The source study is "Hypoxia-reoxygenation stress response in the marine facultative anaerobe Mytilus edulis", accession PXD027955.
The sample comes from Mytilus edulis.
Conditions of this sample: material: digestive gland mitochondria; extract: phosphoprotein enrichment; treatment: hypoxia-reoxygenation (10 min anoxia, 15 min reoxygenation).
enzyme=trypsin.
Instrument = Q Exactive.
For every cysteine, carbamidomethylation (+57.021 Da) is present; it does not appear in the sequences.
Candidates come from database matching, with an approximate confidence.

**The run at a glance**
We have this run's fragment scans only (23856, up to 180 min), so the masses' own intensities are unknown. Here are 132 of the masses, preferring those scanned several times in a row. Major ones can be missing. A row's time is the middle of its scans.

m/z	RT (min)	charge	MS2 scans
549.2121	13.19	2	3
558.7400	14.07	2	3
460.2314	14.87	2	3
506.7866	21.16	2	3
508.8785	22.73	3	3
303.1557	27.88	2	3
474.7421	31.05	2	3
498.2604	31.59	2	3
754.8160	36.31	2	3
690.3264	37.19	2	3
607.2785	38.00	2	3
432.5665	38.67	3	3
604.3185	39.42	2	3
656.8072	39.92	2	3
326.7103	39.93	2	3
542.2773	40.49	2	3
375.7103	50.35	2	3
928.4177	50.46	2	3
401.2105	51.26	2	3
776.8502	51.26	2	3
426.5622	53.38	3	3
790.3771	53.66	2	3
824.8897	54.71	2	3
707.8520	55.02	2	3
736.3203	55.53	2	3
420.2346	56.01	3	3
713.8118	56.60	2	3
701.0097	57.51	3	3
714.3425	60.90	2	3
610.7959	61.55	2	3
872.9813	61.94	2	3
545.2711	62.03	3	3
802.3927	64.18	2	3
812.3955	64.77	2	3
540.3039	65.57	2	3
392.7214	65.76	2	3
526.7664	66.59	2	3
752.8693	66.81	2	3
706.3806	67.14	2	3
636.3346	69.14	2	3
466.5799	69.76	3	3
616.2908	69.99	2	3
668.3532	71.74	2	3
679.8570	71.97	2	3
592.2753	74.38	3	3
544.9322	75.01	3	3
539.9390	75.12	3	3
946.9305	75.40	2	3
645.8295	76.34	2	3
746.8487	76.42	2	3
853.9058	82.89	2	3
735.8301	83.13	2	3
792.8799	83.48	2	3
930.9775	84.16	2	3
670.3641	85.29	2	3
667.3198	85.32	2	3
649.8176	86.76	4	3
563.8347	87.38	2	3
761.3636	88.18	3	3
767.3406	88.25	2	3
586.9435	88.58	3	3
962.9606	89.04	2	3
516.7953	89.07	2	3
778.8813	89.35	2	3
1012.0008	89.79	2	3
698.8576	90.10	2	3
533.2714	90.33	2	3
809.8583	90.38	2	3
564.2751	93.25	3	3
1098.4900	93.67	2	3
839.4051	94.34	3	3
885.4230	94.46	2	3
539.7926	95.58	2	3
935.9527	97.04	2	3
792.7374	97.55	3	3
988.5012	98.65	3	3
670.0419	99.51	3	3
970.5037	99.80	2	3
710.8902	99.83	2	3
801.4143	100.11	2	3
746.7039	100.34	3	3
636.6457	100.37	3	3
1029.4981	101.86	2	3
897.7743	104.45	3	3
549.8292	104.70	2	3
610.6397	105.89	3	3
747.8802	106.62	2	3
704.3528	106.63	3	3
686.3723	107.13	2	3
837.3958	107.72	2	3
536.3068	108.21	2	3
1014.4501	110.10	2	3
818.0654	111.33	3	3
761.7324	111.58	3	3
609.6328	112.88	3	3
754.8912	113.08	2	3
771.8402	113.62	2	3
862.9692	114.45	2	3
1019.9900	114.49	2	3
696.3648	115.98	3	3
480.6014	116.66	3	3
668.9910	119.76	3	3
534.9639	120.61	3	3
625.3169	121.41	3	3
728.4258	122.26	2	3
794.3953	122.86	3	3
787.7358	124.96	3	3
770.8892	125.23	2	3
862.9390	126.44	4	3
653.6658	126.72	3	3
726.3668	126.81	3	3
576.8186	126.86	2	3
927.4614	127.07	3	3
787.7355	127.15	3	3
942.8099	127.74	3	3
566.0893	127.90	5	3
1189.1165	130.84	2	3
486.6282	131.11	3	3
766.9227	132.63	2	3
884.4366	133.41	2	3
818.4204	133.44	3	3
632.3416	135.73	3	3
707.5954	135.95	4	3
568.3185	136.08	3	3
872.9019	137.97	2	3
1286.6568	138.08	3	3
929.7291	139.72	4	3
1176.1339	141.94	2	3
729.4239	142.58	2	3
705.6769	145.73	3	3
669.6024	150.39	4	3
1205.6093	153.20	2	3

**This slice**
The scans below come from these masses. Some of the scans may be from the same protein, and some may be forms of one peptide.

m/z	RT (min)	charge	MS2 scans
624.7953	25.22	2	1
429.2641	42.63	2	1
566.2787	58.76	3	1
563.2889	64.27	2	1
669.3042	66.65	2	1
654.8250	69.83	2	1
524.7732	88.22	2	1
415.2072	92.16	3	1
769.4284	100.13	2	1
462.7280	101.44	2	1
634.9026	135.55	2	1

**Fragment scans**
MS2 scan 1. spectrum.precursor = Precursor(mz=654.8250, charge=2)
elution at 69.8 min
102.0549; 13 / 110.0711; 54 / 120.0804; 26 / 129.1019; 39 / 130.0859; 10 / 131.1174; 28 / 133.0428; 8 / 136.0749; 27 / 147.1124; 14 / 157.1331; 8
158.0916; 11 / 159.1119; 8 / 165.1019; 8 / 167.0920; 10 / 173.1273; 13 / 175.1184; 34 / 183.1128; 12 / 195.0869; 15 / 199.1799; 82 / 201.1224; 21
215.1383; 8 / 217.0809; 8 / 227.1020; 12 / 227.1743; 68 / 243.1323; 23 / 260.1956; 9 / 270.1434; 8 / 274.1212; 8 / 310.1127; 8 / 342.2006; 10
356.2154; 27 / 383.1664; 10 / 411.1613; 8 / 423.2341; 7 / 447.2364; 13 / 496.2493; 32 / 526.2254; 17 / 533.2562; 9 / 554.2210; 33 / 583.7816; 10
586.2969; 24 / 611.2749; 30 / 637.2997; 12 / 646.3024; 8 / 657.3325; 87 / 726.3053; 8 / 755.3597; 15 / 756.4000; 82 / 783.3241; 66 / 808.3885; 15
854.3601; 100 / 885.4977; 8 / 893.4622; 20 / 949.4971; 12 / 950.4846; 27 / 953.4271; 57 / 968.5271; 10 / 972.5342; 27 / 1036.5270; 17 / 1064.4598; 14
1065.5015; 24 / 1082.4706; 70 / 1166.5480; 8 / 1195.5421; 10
Peptide candidates:
1) ILEVAGDDTYGR [confident, 99%]
Protein: Uncharacterized protein (MEDL_4383, A0A8S3PY65)
Fragment annotation:
mz,ion
175.1184,y1 +R
496.2493,y4 +TYG
611.2749,y5 +D
726.3053,y6 +D
783.3241,y7 +G
854.3601,y8 +A
953.4271,y9 +V
1082.4706,y10 +E
227.1743,b2 +IL
356.2154,b3 +E
158.0916,y1-NH3
1064.4598,y10-H2O
199.1799,a2
646.3024,precursor-NH3 2+
215.1383,int(LE-CO)
217.0809,int(DT)
243.1323,int(LE)
342.2006,int(LEV)
102.0549,imm. E
136.0749,imm. Y

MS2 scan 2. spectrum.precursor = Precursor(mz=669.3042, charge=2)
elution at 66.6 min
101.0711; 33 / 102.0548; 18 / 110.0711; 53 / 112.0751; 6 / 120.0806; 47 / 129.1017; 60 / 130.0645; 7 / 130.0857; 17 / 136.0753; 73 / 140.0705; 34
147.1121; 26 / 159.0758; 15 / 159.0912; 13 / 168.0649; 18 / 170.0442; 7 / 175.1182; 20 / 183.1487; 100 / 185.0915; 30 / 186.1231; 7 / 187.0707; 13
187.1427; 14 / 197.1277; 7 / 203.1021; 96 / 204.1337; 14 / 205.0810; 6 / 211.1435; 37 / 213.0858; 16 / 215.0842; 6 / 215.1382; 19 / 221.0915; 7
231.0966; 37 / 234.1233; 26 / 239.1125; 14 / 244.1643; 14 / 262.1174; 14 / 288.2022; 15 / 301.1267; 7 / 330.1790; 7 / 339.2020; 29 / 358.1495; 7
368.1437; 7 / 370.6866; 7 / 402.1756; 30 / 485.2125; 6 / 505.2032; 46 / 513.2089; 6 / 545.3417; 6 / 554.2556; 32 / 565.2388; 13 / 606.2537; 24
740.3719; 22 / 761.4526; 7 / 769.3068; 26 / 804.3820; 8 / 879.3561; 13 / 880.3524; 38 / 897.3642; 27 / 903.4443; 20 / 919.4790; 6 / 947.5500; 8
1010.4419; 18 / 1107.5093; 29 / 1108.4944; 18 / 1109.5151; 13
Peptide candidates:
1) TEPLQYTHYGE [confident, 99%]
Protein: GTP:AMP phosphotransferase, mitochondrial (MEDL_46075, A0A8S3TQ79)
Fragment annotation:
mz,ion
205.0810,y2 +GE
368.1437,y3 +Y
505.2032,y4 +H
606.2537,y5 +T
769.3068,y6 +Y
897.3642,y7 +Q
1010.4419,y8 +L
1107.5093,y9 +P
554.2556,y9 2+
231.0966,b2 +TE
187.0707,y2-H2O
879.3561,y7-H2O
880.3524,y7-NH3
213.0858,b2-H2O
203.1021,a2
339.2020,int(PLQ)
358.1495,int(HYG)
402.1756,int(YTH)
565.2388,int(YTHY)
740.3719,int(PLQYTH)
101.0711,imm. Q
102.0548,imm. E
110.0711,imm. H
136.0753,imm. Y

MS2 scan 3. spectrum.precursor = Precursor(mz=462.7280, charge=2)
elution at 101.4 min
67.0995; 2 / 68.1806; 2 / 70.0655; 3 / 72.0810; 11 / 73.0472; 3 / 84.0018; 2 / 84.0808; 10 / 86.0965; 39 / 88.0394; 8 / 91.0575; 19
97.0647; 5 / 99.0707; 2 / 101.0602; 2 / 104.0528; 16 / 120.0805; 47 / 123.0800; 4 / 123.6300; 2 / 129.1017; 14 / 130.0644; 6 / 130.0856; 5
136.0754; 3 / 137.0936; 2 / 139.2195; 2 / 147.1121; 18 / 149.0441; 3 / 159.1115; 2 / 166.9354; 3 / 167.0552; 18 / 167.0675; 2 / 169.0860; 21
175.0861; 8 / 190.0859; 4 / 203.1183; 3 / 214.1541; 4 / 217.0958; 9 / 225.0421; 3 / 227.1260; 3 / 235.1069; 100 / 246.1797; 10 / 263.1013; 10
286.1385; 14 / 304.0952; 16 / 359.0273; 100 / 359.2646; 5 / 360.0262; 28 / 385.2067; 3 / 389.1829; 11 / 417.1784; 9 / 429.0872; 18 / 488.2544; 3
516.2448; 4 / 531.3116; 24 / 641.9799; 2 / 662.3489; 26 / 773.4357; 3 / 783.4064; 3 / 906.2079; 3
Peptide candidates:
1) DFMGDLVK [confident, 98%]
Protein: TOM1-like protein 2,Target of Myb protein 1,TOM1-like protein 1 (MEDL_52278, A0A8S3UB76)
Fragment annotation:
mz,ion
147.1121,y1 +K
246.1797,y2 +V
359.2646,y3 +L
531.3116,y5 +GD
662.3489,y6 +M
263.1013,b2 +DF
129.1017,y1-H2O
130.0856,y1-NH3
88.0394,a1
235.1069,a2
286.1385,int(GDL)
304.0952,int(MGD)
385.2067,int(GDLV)
417.1784,int(MGDL)
72.0810,imm. V
84.0808,imm. K-NH3
86.0965,imm. L/I
104.0528,imm. M
120.0805,imm. F

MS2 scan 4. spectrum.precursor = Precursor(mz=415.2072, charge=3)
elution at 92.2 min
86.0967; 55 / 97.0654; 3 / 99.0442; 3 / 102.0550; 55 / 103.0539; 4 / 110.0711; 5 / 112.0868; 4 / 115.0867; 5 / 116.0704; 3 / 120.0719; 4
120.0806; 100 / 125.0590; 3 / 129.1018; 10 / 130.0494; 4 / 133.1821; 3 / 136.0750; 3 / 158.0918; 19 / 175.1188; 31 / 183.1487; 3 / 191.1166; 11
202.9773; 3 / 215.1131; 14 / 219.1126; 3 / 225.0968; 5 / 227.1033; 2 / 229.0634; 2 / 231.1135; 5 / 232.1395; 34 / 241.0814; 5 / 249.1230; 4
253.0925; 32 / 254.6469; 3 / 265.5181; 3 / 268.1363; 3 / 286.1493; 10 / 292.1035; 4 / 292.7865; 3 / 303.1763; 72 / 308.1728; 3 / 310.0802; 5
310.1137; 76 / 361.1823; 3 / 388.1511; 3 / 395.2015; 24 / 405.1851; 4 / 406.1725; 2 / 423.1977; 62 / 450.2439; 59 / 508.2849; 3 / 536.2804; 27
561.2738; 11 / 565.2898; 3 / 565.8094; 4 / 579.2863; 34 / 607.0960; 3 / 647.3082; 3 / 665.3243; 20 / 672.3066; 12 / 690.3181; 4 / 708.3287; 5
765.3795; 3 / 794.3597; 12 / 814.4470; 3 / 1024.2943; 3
Peptide candidates:
1) DHGLLEEFAGR [confident, 99%]
Protein: GTP:AMP phosphotransferase, mitochondrial (MEDL_46075, A0A8S3TQ79)
Fragment annotation:
mz,ion
175.1188,y1 +R
232.1395,y2 +G
303.1763,y3 +A
450.2439,y4 +F
579.2863,y5 +E
708.3287,y6 +E
253.0925,b2 +DH
310.1137,b3 +G
423.1977,b4 +L
536.2804,b5 +L
665.3243,b6 +E
794.3597,b7 +E
158.0918,y1-NH3
215.1131,y2-NH3
286.1493,y3-NH3
561.2738,y5-H2O
690.3181,y6-H2O
292.1035,b3-H2O
405.1851,b4-H2O
647.3082,b6-H2O
225.0968,a2
395.2015,a4
508.2849,a5
191.1166,int(FA-CO)
219.1126,int(FA)
308.1728,int(HGL)
86.0967,imm. L/I
102.0550,imm. E
110.0711,imm. H
112.0868,imm. R-NH3
120.0806,imm. F

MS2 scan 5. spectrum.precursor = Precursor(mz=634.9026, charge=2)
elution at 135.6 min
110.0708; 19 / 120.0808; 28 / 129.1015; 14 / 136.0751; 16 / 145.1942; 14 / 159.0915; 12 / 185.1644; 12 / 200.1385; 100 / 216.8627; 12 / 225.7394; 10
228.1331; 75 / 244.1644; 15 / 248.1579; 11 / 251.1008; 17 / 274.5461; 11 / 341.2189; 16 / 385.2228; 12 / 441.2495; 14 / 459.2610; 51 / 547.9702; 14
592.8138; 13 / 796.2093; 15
Peptide candidates:
1) NILLPFTLIPK [tentative, 45%]
Protein: Uncharacterized protein (MEDL_54018, A0A8S3U643), if the peptide is right
Fragment annotation:
mz,ion
244.1644,y2 +PK
228.1331,b2 +NI
341.2189,b3 +L
129.1015,y1-H2O
200.1385,a2
459.2610,int(LPFT)
120.0808,imm. F

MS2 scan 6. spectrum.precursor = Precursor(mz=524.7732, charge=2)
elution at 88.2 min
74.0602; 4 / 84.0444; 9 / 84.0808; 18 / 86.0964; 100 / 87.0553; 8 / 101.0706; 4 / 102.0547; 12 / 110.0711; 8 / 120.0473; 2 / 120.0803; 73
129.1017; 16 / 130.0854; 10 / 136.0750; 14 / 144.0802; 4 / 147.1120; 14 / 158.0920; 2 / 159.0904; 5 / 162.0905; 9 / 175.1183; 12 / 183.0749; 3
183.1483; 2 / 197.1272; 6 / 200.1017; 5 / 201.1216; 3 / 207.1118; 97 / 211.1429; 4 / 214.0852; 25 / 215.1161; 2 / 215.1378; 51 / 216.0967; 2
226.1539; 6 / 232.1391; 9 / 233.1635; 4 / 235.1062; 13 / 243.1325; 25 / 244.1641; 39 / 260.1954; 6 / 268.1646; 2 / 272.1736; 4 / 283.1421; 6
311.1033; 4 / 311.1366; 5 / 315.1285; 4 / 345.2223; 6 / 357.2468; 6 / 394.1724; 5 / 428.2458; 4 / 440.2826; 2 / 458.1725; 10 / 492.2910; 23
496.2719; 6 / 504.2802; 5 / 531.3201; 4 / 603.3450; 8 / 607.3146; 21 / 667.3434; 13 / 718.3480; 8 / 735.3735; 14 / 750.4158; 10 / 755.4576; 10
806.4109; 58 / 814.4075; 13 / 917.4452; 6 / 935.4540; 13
Peptide candidates:
1) IEANEFLGR [tentative, 40%]
2) EIANEFLGR [doubtful, 35%]
These differ by one swap of neighbours.
Fragment annotation for the leading candidate:
mz,ion
175.1183,y1 +R
232.1391,y2 +G
345.2223,y3 +L
492.2910,y4 +F
735.3735,y6 +NE
806.4109,y7 +A
935.4540,y8 +E
243.1325,b2 +IE
158.0920,y1-NH3
718.3480,y6-NH3
917.4452,y8-H2O
215.1378,a2
315.1285,int(EAN)
84.0444,imm. E-H2O
86.0964,imm. L/I
87.0553,imm. N
102.0547,imm. E
120.0803,imm. F

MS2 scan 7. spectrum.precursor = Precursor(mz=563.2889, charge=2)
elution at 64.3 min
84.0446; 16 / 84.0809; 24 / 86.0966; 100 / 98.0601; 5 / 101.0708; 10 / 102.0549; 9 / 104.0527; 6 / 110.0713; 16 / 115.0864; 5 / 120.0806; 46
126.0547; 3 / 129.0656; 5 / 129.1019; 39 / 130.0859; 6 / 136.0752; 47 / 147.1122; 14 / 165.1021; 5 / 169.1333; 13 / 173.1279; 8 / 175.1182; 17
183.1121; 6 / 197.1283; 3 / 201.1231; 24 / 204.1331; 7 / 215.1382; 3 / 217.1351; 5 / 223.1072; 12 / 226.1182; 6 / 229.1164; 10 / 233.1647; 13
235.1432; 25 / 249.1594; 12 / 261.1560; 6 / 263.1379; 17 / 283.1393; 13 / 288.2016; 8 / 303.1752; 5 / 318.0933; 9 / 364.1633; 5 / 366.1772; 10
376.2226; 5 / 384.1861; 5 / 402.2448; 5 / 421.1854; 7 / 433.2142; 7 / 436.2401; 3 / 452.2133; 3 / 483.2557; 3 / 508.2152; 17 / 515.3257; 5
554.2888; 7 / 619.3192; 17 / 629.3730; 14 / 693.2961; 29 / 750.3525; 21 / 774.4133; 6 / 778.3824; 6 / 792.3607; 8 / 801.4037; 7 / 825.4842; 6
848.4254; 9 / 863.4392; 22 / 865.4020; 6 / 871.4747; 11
Peptide candidates:
1) VYLMSVSGNR [confident, 99%]
Protein: ABCB10 (MEDL_57442, A0A8S3UIP7)
Fragment annotation:
mz,ion
175.1182,y1 +R
433.2142,y4 +SGN
619.3192,y6 +SV
750.3525,y7 +M
863.4392,y8 +L
263.1379,b2 +VY
376.2226,b3 +L
235.1432,a2
554.2888,precursor-H2O 2+
86.0966,imm. L/I
104.0527,imm. M
136.0752,imm. Y

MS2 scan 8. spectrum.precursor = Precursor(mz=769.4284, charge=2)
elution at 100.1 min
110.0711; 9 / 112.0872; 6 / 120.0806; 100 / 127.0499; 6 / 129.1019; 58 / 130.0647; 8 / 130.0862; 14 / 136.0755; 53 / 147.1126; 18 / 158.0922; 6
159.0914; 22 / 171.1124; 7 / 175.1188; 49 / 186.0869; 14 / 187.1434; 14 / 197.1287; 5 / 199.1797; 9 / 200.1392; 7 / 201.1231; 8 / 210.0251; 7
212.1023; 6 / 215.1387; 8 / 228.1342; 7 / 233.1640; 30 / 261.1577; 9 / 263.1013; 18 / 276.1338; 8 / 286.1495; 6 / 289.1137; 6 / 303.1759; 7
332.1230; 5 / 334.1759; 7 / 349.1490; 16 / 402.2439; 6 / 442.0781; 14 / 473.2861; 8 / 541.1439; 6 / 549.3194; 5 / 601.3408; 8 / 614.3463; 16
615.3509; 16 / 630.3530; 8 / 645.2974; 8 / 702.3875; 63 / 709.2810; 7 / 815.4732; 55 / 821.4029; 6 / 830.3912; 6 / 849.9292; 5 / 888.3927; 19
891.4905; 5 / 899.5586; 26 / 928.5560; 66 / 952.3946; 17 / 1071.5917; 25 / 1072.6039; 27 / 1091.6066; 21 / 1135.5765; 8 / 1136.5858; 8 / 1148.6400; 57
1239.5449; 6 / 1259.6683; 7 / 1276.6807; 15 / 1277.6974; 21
Peptide candidates:
1) LFQGYLLTQAVQR picked at isotope +1 [fairly confident, 95%]
Protein: PSMD3 (MEDL_17402, A0A8S3R5F4)
Fragment annotation:
mz,ion
175.1188,y1 +R
303.1759,y2 +Q
402.2439,y3 +V
473.2861,y4 +A
601.3408,y5 +Q
702.3875,y6 +T
815.4732,y7 +L
928.5560,y8 +L
1091.6066,y9 +Y
1148.6400,y10 +G
1276.6807,y11 +Q
261.1577,b2 +LF
158.0922,y1-NH3
286.1495,y2-NH3
1259.6683,y11-NH3
233.1640,a2
171.1124,int(AV)
186.0869,int(QG)
187.1434,int(LT-CO)
197.1287,int(LT-H2O)
200.1392,int(VQ-CO)
215.1387,int(LT)
228.1342,int(VQ)
276.1338,int(FQ)
334.1759,int(GYL)
349.1490,int(QGY)
112.0872,imm. R-NH3
120.0806,imm. F
136.0755,imm. Y

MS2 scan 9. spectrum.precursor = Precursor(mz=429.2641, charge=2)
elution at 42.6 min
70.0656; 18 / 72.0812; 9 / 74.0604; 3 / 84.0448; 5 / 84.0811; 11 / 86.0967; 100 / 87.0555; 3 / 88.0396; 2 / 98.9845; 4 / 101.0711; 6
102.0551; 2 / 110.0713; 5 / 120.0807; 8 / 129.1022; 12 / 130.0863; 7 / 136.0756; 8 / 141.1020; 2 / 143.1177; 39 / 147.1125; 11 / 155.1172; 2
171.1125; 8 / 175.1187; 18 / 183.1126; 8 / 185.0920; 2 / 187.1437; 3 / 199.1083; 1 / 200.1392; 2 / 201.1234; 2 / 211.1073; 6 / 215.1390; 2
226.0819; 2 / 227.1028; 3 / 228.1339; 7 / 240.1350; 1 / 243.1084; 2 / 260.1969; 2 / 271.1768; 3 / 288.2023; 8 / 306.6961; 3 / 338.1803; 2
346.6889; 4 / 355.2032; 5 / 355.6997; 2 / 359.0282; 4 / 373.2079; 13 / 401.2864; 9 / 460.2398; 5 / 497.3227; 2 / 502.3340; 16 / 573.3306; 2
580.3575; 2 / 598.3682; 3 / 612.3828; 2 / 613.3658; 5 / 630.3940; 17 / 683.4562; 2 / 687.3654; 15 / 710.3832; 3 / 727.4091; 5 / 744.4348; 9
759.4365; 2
Peptide candidates:
1) LNQTILR [fairly confident, 95%]
Protein: PSMD3 (MEDL_17402, A0A8S3R5F4)
Fragment annotation:
mz,ion
175.1187,y1 +R
288.2023,y2 +L
401.2864,y3 +I
502.3340,y4 +T
630.3940,y5 +Q
744.4348,y6 +N
228.1339,b2 +LN
271.1768,y2-NH3
612.3828,y5-H2O
613.3658,y5-NH3
306.6961,y5-H2O 2+
727.4091,y6-NH3
211.1073,b2-NH3
338.1803,b3-H2O
200.1392,a2
187.1437,int(TI-CO)
215.1390,int(TI)
243.1084,int(NQ)
74.0604,imm. T
84.0448,imm. Q-NH3
86.0967,imm. L/I
87.0555,imm. N
101.0711,imm. Q

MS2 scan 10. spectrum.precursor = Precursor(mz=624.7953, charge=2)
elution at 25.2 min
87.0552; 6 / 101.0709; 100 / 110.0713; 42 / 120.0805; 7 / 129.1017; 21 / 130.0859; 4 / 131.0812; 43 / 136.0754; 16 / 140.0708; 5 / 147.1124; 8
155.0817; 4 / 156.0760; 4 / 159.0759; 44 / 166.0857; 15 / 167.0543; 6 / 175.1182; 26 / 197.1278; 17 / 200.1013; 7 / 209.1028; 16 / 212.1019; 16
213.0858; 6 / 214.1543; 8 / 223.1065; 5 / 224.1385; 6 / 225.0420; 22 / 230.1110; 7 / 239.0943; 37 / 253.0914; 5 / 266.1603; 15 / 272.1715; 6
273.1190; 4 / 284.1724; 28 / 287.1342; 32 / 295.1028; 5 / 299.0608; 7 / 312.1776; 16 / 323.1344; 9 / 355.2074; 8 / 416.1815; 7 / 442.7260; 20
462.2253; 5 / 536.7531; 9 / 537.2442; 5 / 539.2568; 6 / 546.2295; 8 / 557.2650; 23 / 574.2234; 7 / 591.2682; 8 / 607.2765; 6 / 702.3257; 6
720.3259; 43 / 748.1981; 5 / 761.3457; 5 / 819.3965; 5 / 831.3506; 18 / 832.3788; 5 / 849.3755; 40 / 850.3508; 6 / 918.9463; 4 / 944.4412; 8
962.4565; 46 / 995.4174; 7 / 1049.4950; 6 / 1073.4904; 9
Peptide candidates:
1) SAQLEYSDAHK [confident, 99%]
Protein: PSMD3 (MEDL_17402, A0A8S3R5F4)
Fragment annotation:
mz,ion
147.1124,y1 +K
284.1724,y2 +H
355.2074,y3 +A
557.2650,y5 +SD
720.3259,y6 +Y
849.3755,y7 +E
962.4565,y8 +L
159.0759,b2 +SA
287.1342,b3 +Q
129.1017,y1-H2O
130.0859,y1-NH3
266.1603,y2-H2O
539.2568,y5-H2O
702.3257,y6-H2O
416.1815,y7-H2O 2+
944.4412,y8-H2O
1073.4904,y9-NH3
536.7531,y9-H2O 2+
537.2442,y9-NH3 2+
761.3457,b7-H2O
131.0812,a2
200.1013,int(AQ)
209.1028,int(AH)
101.0709,imm. Q
110.0713,imm. H
136.0754,imm. Y

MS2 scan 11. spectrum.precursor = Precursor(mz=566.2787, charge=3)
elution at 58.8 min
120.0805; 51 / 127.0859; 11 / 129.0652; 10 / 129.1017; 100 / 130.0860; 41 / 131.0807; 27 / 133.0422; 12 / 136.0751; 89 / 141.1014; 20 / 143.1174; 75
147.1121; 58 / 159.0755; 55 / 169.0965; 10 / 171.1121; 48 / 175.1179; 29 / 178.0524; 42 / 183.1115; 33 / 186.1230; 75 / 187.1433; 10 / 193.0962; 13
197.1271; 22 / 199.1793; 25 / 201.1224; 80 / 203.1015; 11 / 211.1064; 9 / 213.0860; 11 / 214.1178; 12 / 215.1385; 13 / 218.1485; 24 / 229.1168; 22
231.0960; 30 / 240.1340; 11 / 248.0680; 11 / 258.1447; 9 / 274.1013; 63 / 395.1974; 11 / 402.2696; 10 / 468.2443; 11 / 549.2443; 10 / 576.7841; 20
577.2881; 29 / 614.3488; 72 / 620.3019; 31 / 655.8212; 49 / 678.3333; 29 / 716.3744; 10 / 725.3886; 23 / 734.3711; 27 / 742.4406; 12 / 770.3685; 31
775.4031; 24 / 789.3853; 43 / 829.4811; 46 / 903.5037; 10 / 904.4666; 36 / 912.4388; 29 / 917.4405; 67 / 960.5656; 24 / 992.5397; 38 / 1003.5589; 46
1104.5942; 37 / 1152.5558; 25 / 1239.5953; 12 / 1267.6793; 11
Peptide candidates:
1) TGDIASCYSKPDLAAK [confident, 99%]
Protein: UDP-glucose 4-epimerase (MEDL_51353, A0A8S3TZD1)
Fragment annotation:
mz,ion
147.1121,y1 +K
218.1485,y2 +A
402.2696,y4 +LA
614.3488,y6 +PD
742.4406,y7 +K
829.4811,y8 +S
992.5397,y9 +Y
1152.5558,y10 +C
576.7841,y10 2+
1239.5953,y11 +S
620.3019,y11 2+
655.8212,y12 2+ +A
159.0755,b2 +TG
274.1013,b3 +D
129.1017,y1-H2O
130.0860,y1-NH3
201.1224,y2-NH3
789.3853,y15-H2O 2+
131.0807,a2
213.0860,int(PD)
229.1168,int(DI)
248.0680,int(SC)
468.2443,int(PDLAA)
133.0422,imm. C(cam)
136.0751,imm. Y

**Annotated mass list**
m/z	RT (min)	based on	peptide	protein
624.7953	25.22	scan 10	SAQLEYSDAHK	PSMD3 (A0A8S3R5F4)
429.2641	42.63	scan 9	LNQTILR	PSMD3 (A0A8S3R5F4)
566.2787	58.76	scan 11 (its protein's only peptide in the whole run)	TGDIASCYSKPDLAAK	UDP-glucose 4-epimerase (A0A8S3TZD1) (rests on one peptide)
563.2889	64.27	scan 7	VYLMSVSGNR	ABCB10 (A0A8S3UIP7)
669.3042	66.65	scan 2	TEPLQYTHYGE	GTP:AMP phosphotransferase, mitochondrial (A0A8S3TQ79)
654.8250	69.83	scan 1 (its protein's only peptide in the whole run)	ILEVAGDDTYGR	Uncharacterized protein (A0A8S3PY65) (rests on one peptide)
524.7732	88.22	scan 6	IEANEFLGR (only a guess)	-
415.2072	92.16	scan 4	DHGLLEEFAGR	GTP:AMP phosphotransferase, mitochondrial (A0A8S3TQ79)
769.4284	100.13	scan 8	LFQGYLLTQAVQR picked at isotope +1	PSMD3 (A0A8S3R5F4)
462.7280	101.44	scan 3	DFMGDLVK	TOM1-like protein 2,Target of Myb protein 1,TOM1-like protein 1 (A0A8S3UB76)
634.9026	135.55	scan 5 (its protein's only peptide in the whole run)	NILLPFTLIPK (only a guess)	Uncharacterized protein (A0A8S3U643), if the peptide is right (rests on one peptide)

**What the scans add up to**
- Scans 2 and 4: 2 peptides of GTP:AMP phosphotransferase, mitochondrial (MEDL_46075, A0A8S3TQ79). These scans cover residues 177-187 and 204-214 of its 214 residues.
- Scans 8, 9 and 10: 3 peptides of PSMD3 (MEDL_17402, A0A8S3R5F4). These scans cover residues 83-89, 91-103 and 274-284 of its 418 residues.